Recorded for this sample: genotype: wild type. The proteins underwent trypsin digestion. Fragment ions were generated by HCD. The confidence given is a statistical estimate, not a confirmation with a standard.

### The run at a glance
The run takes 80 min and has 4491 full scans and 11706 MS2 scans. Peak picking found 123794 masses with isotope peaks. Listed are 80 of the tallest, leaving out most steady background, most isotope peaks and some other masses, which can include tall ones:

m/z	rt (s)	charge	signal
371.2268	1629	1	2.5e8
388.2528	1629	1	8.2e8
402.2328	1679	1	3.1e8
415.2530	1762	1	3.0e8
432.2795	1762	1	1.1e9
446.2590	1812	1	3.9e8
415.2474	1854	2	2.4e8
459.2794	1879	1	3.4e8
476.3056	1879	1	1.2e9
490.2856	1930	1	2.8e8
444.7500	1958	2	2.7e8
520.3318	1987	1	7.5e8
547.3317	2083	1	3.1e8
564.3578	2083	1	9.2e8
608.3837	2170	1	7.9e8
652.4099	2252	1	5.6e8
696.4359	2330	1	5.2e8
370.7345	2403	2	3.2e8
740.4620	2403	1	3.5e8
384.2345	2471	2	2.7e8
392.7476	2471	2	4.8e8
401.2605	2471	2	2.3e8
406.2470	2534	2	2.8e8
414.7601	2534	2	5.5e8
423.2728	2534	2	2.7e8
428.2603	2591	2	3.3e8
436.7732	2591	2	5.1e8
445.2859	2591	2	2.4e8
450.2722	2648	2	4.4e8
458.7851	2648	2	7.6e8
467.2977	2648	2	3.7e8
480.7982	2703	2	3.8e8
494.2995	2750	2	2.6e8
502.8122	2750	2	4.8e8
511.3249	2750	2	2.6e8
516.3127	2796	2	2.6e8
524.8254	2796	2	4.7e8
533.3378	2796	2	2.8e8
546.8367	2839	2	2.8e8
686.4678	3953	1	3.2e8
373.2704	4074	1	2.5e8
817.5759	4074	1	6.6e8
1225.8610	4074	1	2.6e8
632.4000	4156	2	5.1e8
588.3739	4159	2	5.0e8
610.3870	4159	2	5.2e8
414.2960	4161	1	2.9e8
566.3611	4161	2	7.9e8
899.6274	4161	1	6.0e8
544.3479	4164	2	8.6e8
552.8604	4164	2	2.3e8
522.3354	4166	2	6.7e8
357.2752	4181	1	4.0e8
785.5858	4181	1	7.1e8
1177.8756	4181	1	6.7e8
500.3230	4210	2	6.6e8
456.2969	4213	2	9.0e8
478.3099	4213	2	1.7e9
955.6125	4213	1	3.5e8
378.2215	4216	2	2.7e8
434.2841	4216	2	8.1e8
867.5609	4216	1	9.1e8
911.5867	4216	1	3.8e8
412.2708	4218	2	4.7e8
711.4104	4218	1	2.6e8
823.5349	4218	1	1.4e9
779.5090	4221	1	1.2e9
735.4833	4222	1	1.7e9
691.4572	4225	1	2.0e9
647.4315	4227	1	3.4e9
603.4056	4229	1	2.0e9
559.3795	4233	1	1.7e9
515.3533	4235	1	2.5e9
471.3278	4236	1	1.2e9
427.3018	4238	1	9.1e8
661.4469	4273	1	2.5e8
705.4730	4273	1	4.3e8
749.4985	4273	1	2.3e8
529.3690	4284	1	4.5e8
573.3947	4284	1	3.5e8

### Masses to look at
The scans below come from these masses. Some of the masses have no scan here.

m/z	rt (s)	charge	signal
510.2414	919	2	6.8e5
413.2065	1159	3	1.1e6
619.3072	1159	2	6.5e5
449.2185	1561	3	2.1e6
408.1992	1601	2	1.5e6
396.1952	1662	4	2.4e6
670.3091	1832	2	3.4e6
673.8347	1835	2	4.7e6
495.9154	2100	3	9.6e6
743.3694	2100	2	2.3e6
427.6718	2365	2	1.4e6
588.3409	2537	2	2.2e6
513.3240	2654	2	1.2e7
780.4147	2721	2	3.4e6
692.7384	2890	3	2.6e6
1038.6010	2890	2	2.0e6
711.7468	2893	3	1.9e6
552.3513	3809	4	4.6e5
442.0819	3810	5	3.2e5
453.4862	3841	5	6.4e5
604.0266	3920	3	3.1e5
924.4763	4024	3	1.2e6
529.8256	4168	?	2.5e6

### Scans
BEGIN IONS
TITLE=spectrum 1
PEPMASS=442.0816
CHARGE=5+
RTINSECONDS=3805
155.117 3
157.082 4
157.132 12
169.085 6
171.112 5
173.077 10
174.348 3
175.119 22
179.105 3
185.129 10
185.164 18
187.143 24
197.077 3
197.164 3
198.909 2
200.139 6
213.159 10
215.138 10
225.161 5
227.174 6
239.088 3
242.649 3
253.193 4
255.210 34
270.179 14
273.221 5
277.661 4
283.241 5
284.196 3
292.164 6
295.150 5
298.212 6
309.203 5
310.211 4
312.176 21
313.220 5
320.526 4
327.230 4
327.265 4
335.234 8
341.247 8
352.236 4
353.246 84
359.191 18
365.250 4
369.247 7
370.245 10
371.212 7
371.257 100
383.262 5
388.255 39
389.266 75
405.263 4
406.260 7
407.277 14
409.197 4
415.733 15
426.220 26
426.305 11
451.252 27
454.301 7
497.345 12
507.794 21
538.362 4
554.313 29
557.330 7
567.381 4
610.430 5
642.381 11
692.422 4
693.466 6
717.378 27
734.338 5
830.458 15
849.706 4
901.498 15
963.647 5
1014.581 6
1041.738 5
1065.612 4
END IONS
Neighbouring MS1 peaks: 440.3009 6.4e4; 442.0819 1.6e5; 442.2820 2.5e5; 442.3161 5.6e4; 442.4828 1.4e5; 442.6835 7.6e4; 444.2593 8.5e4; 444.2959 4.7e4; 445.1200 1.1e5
Leading candidate: AKLLALTLVGLVLALYKNHR, 99%
Fragment matches:
- y1, 175.119
- y2, 312.176
- y3, 426.220
- y4, 554.313
- y4++, 277.661
- y5, 717.378
- y5++, 359.191
- y6, 830.458
- y6++, 415.733
- y7, 901.498
- y7++, 451.252
- y8, 1014.581
- y8++, 507.794
- y9++, 557.330
- y11++, 642.381
- b2, 200.139
- b3, 313.220
- b4, 426.305
- b5, 497.345
- b6, 610.430
- y2-NH3, 295.150
- y3-NH3, 409.197
- b7-H2O, 693.466
- b11-H2O++, 538.362
- LVG internal, 270.179
- VLA internal, 284.196
- LLA internal, 298.212
- VGLV internal, 369.247
- LVGL internal, 383.262

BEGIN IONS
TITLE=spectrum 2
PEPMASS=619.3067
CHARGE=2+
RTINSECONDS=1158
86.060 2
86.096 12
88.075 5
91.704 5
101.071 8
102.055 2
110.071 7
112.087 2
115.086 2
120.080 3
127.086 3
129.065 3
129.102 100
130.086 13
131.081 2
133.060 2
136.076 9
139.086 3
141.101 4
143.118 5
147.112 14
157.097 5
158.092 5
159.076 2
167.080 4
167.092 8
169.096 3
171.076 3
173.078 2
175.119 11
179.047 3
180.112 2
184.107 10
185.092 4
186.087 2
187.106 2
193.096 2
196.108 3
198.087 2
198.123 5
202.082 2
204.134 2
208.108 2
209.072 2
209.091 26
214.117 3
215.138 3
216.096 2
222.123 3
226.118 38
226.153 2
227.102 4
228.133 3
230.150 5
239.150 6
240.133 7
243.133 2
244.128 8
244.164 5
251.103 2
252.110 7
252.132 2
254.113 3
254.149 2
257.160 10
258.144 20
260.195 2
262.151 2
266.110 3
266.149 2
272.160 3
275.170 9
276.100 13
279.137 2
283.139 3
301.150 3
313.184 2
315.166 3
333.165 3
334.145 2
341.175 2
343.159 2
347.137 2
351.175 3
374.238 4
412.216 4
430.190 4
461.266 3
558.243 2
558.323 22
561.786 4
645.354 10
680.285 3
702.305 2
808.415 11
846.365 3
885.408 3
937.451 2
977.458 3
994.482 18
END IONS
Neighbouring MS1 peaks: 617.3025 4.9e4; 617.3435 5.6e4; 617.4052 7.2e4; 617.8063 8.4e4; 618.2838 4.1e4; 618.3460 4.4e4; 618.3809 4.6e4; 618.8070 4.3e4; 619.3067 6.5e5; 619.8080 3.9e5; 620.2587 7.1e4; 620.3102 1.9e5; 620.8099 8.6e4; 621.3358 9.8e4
Leading candidate: DKGEYSPSVQK, 99%
Fragment matches:
- y1, 147.112
- y2, 275.170
- y3, 374.238
- y4, 461.266
- y5, 558.323
- y6, 645.354
- y7, 808.415
- y8, 937.451
- y9, 994.482
- y10++, 561.786
- b2, 244.128
- b3, 301.150
- b4, 430.190
- b6, 680.285
- y1-H2O, 129.102
- y1-NH3, 130.086
- y2-H2O, 257.160
- y2-NH3, 258.144
- y9-NH3, 977.458
- b2-H2O, 226.118
- b2-NH3, 227.102
- b3-H2O, 283.139
- b8-H2O, 846.365
- KGE internal, 315.166
- PSVQ internal, 412.216
- imm. Q, 101.071
- imm. E, 102.055
- imm. Y, 136.076

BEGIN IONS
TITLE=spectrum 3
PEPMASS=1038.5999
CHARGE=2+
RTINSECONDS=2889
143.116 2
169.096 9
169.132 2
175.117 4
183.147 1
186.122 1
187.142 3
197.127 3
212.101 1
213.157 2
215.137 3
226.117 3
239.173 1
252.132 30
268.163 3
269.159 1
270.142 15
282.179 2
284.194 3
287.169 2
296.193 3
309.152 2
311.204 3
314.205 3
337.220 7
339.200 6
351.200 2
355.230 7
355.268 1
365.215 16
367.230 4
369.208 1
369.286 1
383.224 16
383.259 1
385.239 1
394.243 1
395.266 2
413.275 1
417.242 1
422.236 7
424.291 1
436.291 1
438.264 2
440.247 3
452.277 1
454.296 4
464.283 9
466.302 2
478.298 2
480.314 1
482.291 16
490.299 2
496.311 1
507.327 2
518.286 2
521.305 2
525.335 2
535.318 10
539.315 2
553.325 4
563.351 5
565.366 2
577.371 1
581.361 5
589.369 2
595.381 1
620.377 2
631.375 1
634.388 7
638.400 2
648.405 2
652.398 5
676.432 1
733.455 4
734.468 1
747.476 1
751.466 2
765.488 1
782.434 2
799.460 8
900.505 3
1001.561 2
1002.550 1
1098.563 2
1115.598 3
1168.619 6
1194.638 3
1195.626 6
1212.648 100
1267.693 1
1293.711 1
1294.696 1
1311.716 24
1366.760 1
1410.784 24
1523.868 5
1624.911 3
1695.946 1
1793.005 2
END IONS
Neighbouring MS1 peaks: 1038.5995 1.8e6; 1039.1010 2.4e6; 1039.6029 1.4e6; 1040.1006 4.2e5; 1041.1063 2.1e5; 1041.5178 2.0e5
Leading candidate: LGIPATIVVPNTTPALTIER, 90%
Fragment matches:
- y1, 175.117
- y3, 417.242
- y4, 518.286
- y5, 631.375
- y7, 799.460
- y8, 900.505
- y9, 1001.561
- y10, 1115.598
- y11, 1212.648
- y12, 1311.716
- y13, 1410.784
- y14, 1523.868
- y15, 1624.911
- y16, 1695.946
- y17, 1793.005
- b3, 284.194
- b5, 452.277
- b6, 553.325
- b8, 765.488
- y7-NH3, 782.434
- y10-NH3, 1098.563
- y11-H2O, 1194.638
- y11-NH3, 1195.626
- y12-H2O, 1293.711
- y12-NH3, 1294.696
- b6-H2O, 535.318
- b7-H2O, 648.405
- b8-H2O, 747.476
- a2, 143.116
- a5, 424.291
- a6, 525.335
- PA internal, 169.096
- VP-CO internal, 169.132
- TI-CO internal, 187.142
- VP internal, 197.127
- PN internal, 212.101
- IV internal, 213.157
- TI internal, 215.137
- PAT-H2O internal, 252.132
- GIP internal, 268.163
- PAT internal, 270.142
- IPA internal, 282.179
- VVP internal, 296.193
- TIV internal, 314.205
- GIPA internal, 339.200
- IPAT internal, 383.224
- ATIV internal, 385.239
- TIVV internal, 413.275
- PATIV internal, 482.291
- PALTI internal, 496.311
- PATIVV internal, 581.361

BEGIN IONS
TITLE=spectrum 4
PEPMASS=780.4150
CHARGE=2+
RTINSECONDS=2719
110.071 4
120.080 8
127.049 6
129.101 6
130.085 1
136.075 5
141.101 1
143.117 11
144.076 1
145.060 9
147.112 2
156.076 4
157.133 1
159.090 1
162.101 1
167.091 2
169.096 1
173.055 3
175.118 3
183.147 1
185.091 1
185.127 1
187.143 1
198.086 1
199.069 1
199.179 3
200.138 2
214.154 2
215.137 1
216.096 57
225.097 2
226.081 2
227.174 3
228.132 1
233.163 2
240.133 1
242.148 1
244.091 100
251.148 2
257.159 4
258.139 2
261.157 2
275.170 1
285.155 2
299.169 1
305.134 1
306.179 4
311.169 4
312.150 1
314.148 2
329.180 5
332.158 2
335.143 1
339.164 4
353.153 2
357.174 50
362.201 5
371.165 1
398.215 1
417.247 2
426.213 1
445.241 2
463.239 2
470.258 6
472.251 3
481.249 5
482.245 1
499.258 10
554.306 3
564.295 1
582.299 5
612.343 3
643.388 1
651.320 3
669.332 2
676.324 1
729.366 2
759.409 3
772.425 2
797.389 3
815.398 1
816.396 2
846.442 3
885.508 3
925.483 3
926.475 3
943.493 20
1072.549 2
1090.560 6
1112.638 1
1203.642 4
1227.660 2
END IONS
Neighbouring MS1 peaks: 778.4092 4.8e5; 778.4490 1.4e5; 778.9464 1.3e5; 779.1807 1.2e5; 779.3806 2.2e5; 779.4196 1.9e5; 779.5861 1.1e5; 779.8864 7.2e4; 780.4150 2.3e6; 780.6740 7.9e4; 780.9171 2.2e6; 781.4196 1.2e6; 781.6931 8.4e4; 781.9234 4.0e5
Leading candidate: (+57.02)-DAILFPSFIHSQK, 45% / (+57.02)-DALLFPSFIHSQK, 45%
Fragment matches (best match):
- y1, 147.112
- y2, 275.170
- y3, 362.201
- y4, 499.258
- y5, 612.343
- y6, 759.409
- y7, 846.442
- y8, 943.493
- y8++, 472.251
- y9, 1090.560
- y10, 1203.642
- b1, 173.055
- b2, 244.091
- b3, 357.174
- b4, 470.258
- y1-H2O, 129.101
- y1-NH3, 130.085
- y2-H2O, 257.159
- y4-H2O, 481.249
- y8-H2O, 925.483
- y8-NH3, 926.475
- y9-H2O, 1072.549
- b2-H2O, 226.081
- b3-H2O, 339.164
- a1, 145.060
- a2, 216.096
- a3, 329.180
- AI-CO internal, 157.133
- PS internal, 185.091
- AI internal, 185.127
- IL-CO internal, 199.179
- HS internal, 225.097
- IL internal, 227.174
- LF-CO internal, 233.163
- IH internal, 251.148
- LF internal, 261.157
- FPS-H2O internal, 314.148
- FPS internal, 332.158
- HSQ-H2O internal, 335.143
- HSQ internal, 353.153
- FIH internal, 398.215
- LFPS internal, 445.241
- PSFIH internal, 582.299
- PSFIHS internal, 669.332
- imm. H, 110.071
- imm. F, 120.080

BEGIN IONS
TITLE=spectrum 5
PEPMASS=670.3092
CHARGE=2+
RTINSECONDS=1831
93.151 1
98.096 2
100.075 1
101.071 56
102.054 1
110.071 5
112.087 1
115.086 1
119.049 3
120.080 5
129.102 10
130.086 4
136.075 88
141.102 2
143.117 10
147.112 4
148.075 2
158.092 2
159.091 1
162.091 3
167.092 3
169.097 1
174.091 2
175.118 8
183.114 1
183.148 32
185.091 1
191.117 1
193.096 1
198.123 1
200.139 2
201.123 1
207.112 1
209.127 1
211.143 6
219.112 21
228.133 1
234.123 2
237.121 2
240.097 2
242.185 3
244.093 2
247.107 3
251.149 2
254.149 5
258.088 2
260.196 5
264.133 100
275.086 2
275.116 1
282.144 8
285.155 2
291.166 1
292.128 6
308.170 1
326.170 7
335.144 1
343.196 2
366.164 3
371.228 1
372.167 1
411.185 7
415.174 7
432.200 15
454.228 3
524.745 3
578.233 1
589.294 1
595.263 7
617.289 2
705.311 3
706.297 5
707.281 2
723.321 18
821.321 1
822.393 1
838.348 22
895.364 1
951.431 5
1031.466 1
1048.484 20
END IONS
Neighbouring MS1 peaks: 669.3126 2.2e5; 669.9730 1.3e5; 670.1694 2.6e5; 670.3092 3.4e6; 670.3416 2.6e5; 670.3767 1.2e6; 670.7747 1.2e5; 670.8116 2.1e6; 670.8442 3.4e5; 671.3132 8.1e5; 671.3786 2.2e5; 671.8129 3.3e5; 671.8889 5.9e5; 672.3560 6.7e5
Leading candidate: (+57.02)-AYPIDQYPC(+57.02)R, 70%
Fragment matches:
- y1, 175.118
- y2, 335.144
- y3, 432.200
- y4, 595.263
- y5, 723.321
- y6, 838.348
- y7, 951.431
- y8, 1048.484
- y8++, 524.745
- b2, 292.128
- b5, 617.289
- y1-NH3, 158.092
- y3-NH3, 415.174
- y4-NH3, 578.233
- y5-NH3, 706.297
- y6-NH3, 821.321
- y8-NH3, 1031.466
- a1, 101.071
- a2, 264.133
- a5, 589.294
- PI-CO internal, 183.148
- PI internal, 211.143
- DQ internal, 244.093
- PC(+57.02) internal, 258.088
- PID internal, 326.170
- PIDQ internal, 454.228
- imm. R-NH3, 112.087
- imm. Y, 136.075

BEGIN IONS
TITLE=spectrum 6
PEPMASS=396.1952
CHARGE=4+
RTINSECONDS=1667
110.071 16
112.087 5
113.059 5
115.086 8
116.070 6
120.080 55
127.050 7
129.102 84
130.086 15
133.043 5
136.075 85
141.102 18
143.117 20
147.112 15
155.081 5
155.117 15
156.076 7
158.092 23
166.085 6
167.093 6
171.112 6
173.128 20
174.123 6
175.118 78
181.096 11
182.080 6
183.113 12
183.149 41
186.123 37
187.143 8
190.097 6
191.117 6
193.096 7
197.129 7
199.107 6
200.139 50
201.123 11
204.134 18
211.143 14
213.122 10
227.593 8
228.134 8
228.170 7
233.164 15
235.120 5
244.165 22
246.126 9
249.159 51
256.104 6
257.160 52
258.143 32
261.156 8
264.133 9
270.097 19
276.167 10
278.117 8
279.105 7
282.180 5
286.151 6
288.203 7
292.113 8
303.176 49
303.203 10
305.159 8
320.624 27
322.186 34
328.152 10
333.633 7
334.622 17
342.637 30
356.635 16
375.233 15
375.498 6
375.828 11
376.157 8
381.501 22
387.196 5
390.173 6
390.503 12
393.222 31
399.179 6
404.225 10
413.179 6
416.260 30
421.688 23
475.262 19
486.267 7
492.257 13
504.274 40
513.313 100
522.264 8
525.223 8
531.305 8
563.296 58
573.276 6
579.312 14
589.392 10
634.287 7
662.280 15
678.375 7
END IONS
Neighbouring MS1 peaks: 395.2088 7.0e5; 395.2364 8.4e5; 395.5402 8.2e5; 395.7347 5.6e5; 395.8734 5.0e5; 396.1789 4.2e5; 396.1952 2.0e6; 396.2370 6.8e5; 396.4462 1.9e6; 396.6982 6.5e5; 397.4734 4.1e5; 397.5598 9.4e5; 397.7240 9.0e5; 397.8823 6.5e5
Leading candidate: (+57.02)-VC(+57.02)HAHPTLSEAFR, 65% / VC(+57.02)H(+57.02)AHPTLSEAFR, 5%
Fragment matches (best match):
- y1, 175.118
- y2, 322.186
- y3, 393.222
- y4, 522.264
- b3++, 227.593
- b4, 525.223
- b5, 662.280
- y1-NH3, 158.092
- b7-H2O++, 421.688
- a1, 129.102
- a5, 634.287
- imm. H, 110.071
- imm. R-NH3, 112.087
- imm. F, 120.080
- imm. C(cam), 133.043

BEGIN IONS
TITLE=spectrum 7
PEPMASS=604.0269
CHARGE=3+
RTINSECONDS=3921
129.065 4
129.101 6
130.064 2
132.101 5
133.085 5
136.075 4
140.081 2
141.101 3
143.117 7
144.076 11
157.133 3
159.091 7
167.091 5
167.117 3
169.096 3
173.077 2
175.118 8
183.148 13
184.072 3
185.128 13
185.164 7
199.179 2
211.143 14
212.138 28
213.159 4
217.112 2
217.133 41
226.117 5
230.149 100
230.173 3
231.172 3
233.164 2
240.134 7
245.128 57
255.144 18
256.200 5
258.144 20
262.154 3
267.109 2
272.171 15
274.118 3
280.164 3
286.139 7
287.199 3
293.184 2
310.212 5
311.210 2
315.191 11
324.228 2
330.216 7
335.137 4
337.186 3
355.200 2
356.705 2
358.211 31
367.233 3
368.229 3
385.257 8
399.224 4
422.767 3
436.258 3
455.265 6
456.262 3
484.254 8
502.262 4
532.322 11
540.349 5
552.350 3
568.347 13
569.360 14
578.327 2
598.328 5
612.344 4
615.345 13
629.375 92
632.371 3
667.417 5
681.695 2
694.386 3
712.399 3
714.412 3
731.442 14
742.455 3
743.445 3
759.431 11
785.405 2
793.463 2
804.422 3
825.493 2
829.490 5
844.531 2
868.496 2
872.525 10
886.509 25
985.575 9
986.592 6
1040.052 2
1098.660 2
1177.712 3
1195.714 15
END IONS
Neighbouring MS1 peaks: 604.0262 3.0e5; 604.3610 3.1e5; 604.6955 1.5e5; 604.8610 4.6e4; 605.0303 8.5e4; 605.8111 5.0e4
Leading candidate: (+57.02)-SLPFLPLVGSLPFLPR, 70%
Fragment matches:
- y1, 175.118
- y2, 272.171
- y3, 385.257
- y4, 532.322
- y5, 629.375
- y5++, 315.191
- y6, 742.455
- y7, 829.490
- y8, 886.509
- y9, 985.575
- y10, 1098.660
- y11, 1195.714
- b2, 258.144
- b3, 355.200
- b4, 502.262
- b5, 615.345
- b6, 712.399
- y2-NH3, 255.144
- y3-NH3, 368.229
- y5-NH3, 612.344
- y8-H2O, 868.496
- y11-H2O, 1177.712
- b2-H2O, 240.134
- b3-H2O, 337.186
- b4-H2O, 484.254
- b6-H2O, 694.386
- a2, 230.149
- LP-CO internal, 183.148
- LV-CO internal, 185.164
- LP internal, 211.143
- LV internal, 213.159
- PF-CO internal, 217.133
- PF internal, 245.128
- PLV internal, 310.212
- LPL internal, 324.228
- LPF internal, 358.211
- PLVG internal, 367.233
- PFLP internal, 455.265
- PFLPL internal, 568.347
- PFLPLV internal, 667.417

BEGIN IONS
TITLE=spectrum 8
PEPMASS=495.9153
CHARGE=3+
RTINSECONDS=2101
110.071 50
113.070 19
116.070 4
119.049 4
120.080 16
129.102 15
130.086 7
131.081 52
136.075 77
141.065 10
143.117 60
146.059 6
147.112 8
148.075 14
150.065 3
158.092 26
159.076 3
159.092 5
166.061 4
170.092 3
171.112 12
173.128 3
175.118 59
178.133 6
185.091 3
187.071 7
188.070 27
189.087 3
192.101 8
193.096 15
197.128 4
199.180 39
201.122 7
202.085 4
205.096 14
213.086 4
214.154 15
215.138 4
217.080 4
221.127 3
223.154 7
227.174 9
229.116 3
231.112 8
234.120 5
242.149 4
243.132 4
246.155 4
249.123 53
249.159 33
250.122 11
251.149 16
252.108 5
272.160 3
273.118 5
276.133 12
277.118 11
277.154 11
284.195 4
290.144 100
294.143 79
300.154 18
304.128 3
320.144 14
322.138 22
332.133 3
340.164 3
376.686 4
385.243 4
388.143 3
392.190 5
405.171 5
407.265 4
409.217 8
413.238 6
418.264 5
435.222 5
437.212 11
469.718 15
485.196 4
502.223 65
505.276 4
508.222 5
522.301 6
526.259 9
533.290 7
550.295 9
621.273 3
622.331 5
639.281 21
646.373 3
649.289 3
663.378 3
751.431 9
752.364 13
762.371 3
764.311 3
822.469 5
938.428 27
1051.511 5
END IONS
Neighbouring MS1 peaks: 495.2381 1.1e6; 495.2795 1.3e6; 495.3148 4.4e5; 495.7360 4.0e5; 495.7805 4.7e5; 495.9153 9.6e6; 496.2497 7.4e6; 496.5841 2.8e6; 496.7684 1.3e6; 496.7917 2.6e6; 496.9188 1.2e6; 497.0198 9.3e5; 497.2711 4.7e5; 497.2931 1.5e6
Leading candidate: (+57.02)-TYIIGELHPDDR, 85%
Fragment matches:
- y1, 175.118
- y2, 290.144
- y3, 405.171
- y4, 502.223
- y5, 639.281
- y5++, 320.144
- y6, 752.364
- y6++, 376.686
- y8, 938.428
- y8++, 469.718
- y9, 1051.511
- y9++, 526.259
- b1, 159.076
- b2, 322.138
- b3, 435.222
- y1-NH3, 158.092
- y2-NH3, 273.118
- y3-NH3, 388.143
- y4-NH3, 485.196
- y5-H2O, 621.273
- b2-H2O, 304.128
- a1, 131.081
- a2, 294.143
- IG-CO internal, 143.117
- IG internal, 171.112
- PD-CO internal, 185.091
- GE internal, 187.071
- II-CO internal, 199.180
- PD internal, 213.086
- EL-CO internal, 215.138
- LH-CO internal, 223.154
- II internal, 227.174
- EL internal, 243.132
- YI-CO internal, 249.159
- LH internal, 251.149
- YI internal, 277.154
- IIG internal, 284.195
- IGE internal, 300.154
- IIGE internal, 413.238
- GELH internal, 437.212
- imm. H, 110.071
- imm. Y, 136.075

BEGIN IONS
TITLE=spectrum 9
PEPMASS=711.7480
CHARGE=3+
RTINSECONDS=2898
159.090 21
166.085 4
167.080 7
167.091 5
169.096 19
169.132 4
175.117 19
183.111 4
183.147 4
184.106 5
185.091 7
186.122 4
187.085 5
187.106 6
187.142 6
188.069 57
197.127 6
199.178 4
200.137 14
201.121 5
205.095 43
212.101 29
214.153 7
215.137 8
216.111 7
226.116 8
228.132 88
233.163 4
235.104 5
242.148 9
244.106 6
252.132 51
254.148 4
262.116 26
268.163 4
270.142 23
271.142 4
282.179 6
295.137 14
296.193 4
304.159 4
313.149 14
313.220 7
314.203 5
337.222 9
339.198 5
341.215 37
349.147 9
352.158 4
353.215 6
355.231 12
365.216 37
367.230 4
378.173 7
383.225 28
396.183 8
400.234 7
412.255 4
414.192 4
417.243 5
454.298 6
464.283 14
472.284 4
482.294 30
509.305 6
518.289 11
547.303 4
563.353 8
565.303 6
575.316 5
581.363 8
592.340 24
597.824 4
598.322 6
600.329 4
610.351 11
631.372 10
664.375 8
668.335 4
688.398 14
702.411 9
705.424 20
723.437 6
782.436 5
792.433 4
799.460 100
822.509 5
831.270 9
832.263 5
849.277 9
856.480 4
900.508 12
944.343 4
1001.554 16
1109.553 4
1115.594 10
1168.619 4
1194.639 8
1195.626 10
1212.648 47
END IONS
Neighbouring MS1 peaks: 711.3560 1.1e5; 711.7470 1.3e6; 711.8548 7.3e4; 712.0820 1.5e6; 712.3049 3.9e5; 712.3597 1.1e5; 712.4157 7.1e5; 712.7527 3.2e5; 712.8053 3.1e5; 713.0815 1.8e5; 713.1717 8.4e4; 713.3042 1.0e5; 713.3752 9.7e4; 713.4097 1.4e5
Relative to scan 3, the neutral mass is about 57.04 Da heavier. Shared peaks include scan 3's y3, y4, y5, y7, y8, y9, y10 and y11. Moved by the same mass: that scan's b5 to 509.305, b6 to 610.351.
Leading candidate: (+57.02)-LGIPATIVVPNTTPALTIER, 75%
Fragment matches:
- y1, 175.117
- y2, 304.159
- y3, 417.243
- y4, 518.289
- y5, 631.372
- y6, 702.411
- y7, 799.460
- y7++, 400.234
- y8, 900.508
- y9, 1001.554
- y10, 1115.594
- y11, 1212.648
- b2, 228.132
- b3, 341.215
- b5, 509.305
- b6, 610.351
- b7, 723.437
- y7-NH3, 782.436
- y11-H2O, 1194.639
- y11-NH3, 1195.626
- y11-H2O++, 597.824
- b6-H2O, 592.340
- b7-H2O, 705.424
- a2, 200.137
- a3, 313.220
- PA internal, 169.096
- VP-CO internal, 169.132
- PN-CO internal, 184.106
- TI-CO internal, 187.142
- VP internal, 197.127
- PN internal, 212.101
- TI internal, 215.137
- PAT-H2O internal, 252.132
- GIP internal, 268.163
- PAT internal, 270.142
- IPA internal, 282.179
- PNT-H2O internal, 295.137
- VVP internal, 296.193
- PNT internal, 313.149
- TIV internal, 314.203
- GIPA internal, 339.198
- IPAT internal, 383.225
- PNTT internal, 414.192
- PATIV internal, 482.294
- PATIVV internal, 581.363

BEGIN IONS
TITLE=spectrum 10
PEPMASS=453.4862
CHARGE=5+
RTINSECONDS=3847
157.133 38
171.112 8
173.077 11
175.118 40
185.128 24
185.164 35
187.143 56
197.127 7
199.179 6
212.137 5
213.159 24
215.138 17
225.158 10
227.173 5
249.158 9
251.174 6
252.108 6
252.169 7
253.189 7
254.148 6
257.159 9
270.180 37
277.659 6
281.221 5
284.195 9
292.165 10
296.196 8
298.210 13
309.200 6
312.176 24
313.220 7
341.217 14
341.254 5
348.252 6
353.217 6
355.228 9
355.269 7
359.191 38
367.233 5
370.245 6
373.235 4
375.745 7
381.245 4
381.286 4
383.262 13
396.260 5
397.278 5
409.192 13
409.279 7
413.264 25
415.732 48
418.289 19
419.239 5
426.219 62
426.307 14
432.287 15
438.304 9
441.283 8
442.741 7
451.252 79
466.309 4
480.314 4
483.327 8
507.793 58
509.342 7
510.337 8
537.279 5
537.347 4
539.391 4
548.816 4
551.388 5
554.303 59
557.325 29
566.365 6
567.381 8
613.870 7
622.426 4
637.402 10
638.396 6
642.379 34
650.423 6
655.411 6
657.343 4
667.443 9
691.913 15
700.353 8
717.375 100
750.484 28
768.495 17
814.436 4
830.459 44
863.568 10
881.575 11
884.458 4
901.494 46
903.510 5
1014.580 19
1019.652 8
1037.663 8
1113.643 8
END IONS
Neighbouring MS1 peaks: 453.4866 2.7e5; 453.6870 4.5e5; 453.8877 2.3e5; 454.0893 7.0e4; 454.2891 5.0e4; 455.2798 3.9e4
Against scan 1, this peptide measures about 57.02 Da heavier. Recurring here: that scan's y6, y6++, y7, y7++, y8, y8++, y9++ and y11++. Shifted by that mass: that scan's b2 to 257.159, b3 to 370.245, b4 to 483.327, b6 to 667.443.
Leading candidate: (+57.02)-AKLLALTLVGLVLALYKNHR, 65%
Fragment matches:
- y1, 175.118
- y2, 312.176
- y3, 426.219
- y4++, 277.659
- y5, 717.375
- y5++, 359.191
- y6, 830.459
- y6++, 415.732
- y7, 901.494
- y7++, 451.252
- y8, 1014.580
- y8++, 507.793
- y9, 1113.643
- y9++, 557.325
- y10++, 613.870
- y11++, 642.379
- y12++, 691.913
- b2, 257.159
- b3, 370.245
- b4, 483.327
- b6, 667.443
- b7, 768.495
- b8, 881.575
- b10, 1037.663
- y3-NH3, 409.192
- y5-NH3, 700.353
- y7-NH3, 884.458
- y7-NH3++, 442.741
- y9-NH3++, 548.816
- b3-NH3, 353.217
- b6-NH3, 650.423
- b7-H2O, 750.484
- b7-H2O++, 375.745
- b8-H2O, 863.568
- b8-H2O++, 432.287
- b10-H2O, 1019.652
- b10-H2O++, 510.337
- LA-CO internal, 157.133
- GL internal, 171.112
- LA internal, 185.128
- LV-CO internal, 185.164
- LT-CO internal, 187.143
- LT-H2O internal, 197.127
- LL-CO internal, 199.179
- LV internal, 213.159
- LT internal, 215.138
- LL internal, 227.173
- NH internal, 252.108
- LVG internal, 270.180
- VLA internal, 284.195
- YK internal, 292.165
- LLA internal, 298.210
- KLL internal, 355.269
- LVGL internal, 383.262
- LVLA internal, 397.278
- KLLA internal, 426.307

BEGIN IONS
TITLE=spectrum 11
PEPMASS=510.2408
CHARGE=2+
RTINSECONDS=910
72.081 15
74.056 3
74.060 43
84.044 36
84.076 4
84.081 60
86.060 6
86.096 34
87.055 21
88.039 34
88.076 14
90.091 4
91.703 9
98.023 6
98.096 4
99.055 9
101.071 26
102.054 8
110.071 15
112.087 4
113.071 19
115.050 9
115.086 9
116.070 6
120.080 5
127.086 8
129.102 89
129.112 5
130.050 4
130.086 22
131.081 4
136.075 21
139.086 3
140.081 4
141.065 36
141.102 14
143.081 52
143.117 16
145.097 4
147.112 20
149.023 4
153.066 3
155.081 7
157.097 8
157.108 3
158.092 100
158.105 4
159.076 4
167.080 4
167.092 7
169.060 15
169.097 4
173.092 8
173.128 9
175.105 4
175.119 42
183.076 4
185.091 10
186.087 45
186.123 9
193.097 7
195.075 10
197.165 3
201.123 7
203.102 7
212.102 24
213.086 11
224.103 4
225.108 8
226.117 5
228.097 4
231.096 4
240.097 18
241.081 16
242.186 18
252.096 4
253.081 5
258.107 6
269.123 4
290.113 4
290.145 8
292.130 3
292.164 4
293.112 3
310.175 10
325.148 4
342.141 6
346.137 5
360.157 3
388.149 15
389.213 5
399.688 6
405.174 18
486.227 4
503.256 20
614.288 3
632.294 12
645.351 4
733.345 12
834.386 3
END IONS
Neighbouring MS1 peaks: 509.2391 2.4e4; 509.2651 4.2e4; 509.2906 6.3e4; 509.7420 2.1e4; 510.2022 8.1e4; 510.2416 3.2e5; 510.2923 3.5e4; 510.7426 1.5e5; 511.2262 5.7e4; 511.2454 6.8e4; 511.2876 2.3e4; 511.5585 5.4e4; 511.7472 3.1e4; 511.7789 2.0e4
Leading candidate: NATTENVDR, 99%
Fragment matches:
- y1, 175.119
- y2, 290.145
- y3, 389.213
- y4, 503.256
- y5, 632.294
- y6, 733.345
- y7, 834.386
- b2, 186.087
- y1-H2O, 157.108
- y4-NH3, 486.227
- y5-H2O, 614.288
- b2-NH3, 169.060
- b3-H2O, 269.123
- a1, 87.055
- a2, 158.092
- imm. V, 72.081
- imm. T, 74.060
- imm. E-H2O, 84.044
- imm. D, 88.039
- imm. E, 102.054
- imm. R-NH3, 112.087
- imm. R, 129.112

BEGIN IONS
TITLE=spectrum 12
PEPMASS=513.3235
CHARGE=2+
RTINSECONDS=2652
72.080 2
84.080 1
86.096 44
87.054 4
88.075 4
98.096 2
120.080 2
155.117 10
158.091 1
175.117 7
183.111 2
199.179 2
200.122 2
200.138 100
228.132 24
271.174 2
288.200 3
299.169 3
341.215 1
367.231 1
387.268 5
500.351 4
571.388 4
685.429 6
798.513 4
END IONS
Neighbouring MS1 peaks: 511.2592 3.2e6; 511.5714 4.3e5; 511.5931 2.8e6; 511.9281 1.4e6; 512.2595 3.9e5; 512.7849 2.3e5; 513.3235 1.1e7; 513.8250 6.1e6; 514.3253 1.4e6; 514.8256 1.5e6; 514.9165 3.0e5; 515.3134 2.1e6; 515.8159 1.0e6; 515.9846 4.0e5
Leading candidate: (+57.02)-GLLNAIVIR, 40%
Fragment matches:
- y1, 175.117
- y2, 288.200
- y3, 387.268
- y4, 500.351
- y5, 571.388
- y6, 685.429
- y7, 798.513
- b2, 228.132
- b3, 341.215
- y1-NH3, 158.091
- y2-NH3, 271.174
- a1, 87.054
- a2, 200.138
- LNA internal, 299.169
- imm. V, 72.080
- imm. L/I, 86.096

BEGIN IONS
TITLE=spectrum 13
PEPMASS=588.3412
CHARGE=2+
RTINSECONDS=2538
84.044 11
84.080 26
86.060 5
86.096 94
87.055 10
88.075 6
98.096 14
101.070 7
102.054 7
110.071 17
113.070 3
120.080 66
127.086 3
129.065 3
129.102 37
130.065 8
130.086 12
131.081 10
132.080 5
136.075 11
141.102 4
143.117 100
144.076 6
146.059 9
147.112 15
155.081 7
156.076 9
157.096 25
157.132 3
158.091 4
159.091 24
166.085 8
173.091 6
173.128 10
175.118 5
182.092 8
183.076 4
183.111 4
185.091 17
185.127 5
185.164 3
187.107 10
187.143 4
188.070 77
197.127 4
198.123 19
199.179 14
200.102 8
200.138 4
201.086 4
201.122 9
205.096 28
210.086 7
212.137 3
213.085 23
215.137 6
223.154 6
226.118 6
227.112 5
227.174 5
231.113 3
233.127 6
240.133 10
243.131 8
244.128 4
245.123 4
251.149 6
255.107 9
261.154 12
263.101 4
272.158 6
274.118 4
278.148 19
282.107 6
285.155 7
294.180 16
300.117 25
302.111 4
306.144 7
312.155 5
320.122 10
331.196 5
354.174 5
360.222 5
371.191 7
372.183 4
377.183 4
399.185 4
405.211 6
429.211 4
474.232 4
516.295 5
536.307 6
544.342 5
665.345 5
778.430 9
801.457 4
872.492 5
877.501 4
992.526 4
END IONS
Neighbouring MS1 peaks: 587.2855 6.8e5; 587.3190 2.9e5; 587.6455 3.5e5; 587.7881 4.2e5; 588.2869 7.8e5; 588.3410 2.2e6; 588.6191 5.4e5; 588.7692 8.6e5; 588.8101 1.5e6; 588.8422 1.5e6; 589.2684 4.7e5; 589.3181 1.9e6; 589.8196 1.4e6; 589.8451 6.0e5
Leading candidate: (+57.02)-LNSFIALVNK, 75%
Fragment matches:
- y1, 147.112
- y2, 261.154
- y3, 360.222
- y5, 544.342
- b2, 285.155
- b3, 372.183
- y1-H2O, 129.102
- y1-NH3, 130.086
- y2-NH3, 244.128
- b3-H2O, 354.174
- a1, 143.117
- imm. K-NH3, 84.080
- imm. L/I, 86.096
- imm. N, 87.055
- imm. F, 120.080

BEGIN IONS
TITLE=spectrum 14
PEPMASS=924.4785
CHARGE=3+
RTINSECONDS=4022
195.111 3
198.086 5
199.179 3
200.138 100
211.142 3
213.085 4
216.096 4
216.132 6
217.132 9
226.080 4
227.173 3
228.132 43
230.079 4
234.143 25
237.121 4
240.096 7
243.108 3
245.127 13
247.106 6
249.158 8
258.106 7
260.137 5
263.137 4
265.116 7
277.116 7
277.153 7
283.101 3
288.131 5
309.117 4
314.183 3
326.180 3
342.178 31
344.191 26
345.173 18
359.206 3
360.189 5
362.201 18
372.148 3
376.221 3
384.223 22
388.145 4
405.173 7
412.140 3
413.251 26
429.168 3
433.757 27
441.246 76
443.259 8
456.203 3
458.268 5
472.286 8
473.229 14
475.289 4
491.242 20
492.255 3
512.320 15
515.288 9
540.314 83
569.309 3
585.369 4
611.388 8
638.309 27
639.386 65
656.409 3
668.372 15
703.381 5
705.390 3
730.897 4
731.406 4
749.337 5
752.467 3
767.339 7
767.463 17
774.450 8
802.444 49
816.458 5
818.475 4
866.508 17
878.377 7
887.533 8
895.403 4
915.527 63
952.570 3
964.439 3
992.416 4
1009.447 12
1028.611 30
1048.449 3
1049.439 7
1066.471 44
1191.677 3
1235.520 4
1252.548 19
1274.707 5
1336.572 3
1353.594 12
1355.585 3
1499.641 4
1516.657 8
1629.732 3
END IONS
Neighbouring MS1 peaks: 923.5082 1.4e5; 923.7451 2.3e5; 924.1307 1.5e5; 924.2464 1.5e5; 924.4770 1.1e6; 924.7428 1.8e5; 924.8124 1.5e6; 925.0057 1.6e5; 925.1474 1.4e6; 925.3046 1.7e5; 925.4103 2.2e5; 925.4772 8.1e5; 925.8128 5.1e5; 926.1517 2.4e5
Leading candidate: (+57.02)-VAPPFVVVYLIYTWGNQEFEQSK, 40%
Fragment matches:
- y2, 234.143
- y3, 362.201
- y4, 491.242
- y5, 638.309
- y7, 895.403
- y8, 1009.447
- y9, 1066.471
- y10, 1252.548
- y11, 1353.594
- y12, 1516.657
- y13, 1629.732
- b2, 228.132
- b5, 569.309
- b6, 668.372
- b8, 866.508
- y2-H2O, 216.132
- y3-H2O, 344.191
- y3-NH3, 345.173
- y4-H2O, 473.229
- y4-H2O++, 237.121
- y6-H2O, 749.337
- y7-NH3, 878.377
- y8-NH3, 992.416
- y9-NH3, 1049.439
- y10-NH3, 1235.520
- y11-NH3, 1336.572
- y12-NH3, 1499.641
- a2, 200.138
- PPF internal, 342.178
- NQE internal, 372.148
- VYL internal, 376.221
- QEF internal, 405.173
- GNQE internal, 429.168
- PPFV internal, 441.246
- PFVV internal, 443.259
- VVYL internal, 475.289
- PPFVV internal, 540.314
- PPFVVV internal, 639.386
- PFVVVY internal, 705.390

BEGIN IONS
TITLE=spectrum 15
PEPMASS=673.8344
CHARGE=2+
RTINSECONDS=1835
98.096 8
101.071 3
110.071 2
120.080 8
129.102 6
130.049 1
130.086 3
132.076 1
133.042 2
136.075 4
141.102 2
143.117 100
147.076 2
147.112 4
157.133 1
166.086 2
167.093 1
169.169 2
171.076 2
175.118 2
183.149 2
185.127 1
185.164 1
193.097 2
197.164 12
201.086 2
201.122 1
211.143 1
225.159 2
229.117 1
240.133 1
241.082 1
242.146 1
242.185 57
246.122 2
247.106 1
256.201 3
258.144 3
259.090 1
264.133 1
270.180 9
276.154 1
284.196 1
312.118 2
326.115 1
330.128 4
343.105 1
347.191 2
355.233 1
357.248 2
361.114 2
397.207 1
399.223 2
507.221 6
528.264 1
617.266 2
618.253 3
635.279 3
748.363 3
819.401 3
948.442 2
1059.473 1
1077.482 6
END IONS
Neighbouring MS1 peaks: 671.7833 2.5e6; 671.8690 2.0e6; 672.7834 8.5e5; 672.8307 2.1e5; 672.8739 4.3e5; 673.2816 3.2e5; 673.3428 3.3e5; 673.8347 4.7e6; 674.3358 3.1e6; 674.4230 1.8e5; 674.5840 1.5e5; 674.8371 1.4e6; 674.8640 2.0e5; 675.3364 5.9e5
Leading candidate: (+57.02)-LVEEAIQC(+57.02)AEK, 75%
Fragment matches:
- y1, 147.112
- y2, 276.154
- y3, 347.191
- y4, 507.221
- y5, 635.279
- y6, 748.363
- y7, 819.401
- y8, 948.442
- y9, 1077.482
- b2, 270.180
- b3, 399.223
- b4, 528.264
- y1-H2O, 129.102
- y1-NH3, 130.086
- y2-H2O, 258.144
- y5-H2O, 617.266
- y5-NH3, 618.253
- y9-H2O, 1059.473
- a1, 143.117
- a2, 242.185
- AI-CO internal, 157.133
- AI internal, 185.127
- EA internal, 201.086
- VE-CO internal, 201.122
- VE internal, 229.117
- EE-H2O internal, 241.082
- IQ internal, 242.146
- EE internal, 259.090
- EEA-H2O internal, 312.118
- EEA internal, 330.128
- C(+57.02)AE-H2O internal, 343.105
- C(+57.02)AE internal, 361.114
- imm. Q, 101.071
- imm. C(cam), 133.042

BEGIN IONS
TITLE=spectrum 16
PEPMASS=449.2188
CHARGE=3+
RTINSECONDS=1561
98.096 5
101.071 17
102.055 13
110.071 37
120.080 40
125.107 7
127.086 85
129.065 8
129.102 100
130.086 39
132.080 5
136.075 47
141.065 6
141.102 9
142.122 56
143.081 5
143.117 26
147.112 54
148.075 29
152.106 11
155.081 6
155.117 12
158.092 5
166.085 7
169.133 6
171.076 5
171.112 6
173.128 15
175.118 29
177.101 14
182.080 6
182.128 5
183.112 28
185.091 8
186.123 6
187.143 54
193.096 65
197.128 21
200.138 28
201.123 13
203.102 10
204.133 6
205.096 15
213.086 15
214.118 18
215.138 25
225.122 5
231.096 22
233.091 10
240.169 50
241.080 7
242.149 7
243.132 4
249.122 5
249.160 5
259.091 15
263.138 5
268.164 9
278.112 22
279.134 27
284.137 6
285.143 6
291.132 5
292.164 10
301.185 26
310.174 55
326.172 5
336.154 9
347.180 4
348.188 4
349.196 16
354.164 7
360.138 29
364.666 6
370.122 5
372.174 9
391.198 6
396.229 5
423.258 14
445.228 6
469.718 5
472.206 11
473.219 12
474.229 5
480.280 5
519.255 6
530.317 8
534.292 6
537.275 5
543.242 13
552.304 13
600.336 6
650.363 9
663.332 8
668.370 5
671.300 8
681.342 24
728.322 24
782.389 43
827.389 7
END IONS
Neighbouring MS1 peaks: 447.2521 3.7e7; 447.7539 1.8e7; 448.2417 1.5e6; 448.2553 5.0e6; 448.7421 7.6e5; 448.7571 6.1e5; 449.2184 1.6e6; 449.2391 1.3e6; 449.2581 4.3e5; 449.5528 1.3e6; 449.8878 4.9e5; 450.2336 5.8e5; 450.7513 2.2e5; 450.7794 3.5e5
Leading candidate: (+57.02)-YGLQVGGAAC(+57.02)HR, 70%
Fragment matches:
- y1, 175.118
- y3, 472.206
- y4, 543.242
- y6, 671.300
- y6++, 336.154
- y7, 728.322
- y7++, 364.666
- y8, 827.389
- b2, 278.112
- b3, 391.198
- b4, 519.255
- y1-NH3, 158.092
- y9-NH3++, 469.718
- a1, 193.096
- imm. Q, 101.071
- imm. H, 110.071
- imm. Y, 136.075

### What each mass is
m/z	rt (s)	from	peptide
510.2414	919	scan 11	NATTENVDR
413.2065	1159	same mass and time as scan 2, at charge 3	DKGEYSPSVQK
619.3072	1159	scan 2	DKGEYSPSVQK
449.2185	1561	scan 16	(+57.02)-YGLQVGGAAC(+57.02)HR (uncertain)
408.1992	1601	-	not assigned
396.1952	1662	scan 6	(+57.02)-VC(+57.02)HAHPTLSEAFR (uncertain)
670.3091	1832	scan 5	(+57.02)-AYPIDQYPC(+57.02)R (uncertain)
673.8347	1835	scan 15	(+57.02)-LVEEAIQC(+57.02)AEK (uncertain)
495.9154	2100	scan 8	(+57.02)-TYIIGELHPDDR
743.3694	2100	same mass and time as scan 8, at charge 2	(+57.02)-TYIIGELHPDDR
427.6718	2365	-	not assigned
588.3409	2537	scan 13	(+57.02)-LNSFIALVNK (uncertain)
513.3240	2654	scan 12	(+57.02)-GLLNAIVIR (only a guess)
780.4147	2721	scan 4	(+57.02)-DAILFPSFIHSQK (I or L uncertain)
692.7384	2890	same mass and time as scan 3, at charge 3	LGIPATIVVPNTTPALTIER
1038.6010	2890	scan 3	LGIPATIVVPNTTPALTIER
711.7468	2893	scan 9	(+57.02)-LGIPATIVVPNTTPALTIER (uncertain)
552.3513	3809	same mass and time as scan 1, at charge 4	AKLLALTLVGLVLALYKNHR
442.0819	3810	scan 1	AKLLALTLVGLVLALYKNHR
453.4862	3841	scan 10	(+57.02)-AKLLALTLVGLVLALYKNHR (uncertain)
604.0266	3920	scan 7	(+57.02)-SLPFLPLVGSLPFLPR (uncertain)
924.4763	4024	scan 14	(+57.02)-VAPPFVVVYLIYTWGNQEFEQSK (only a guess)
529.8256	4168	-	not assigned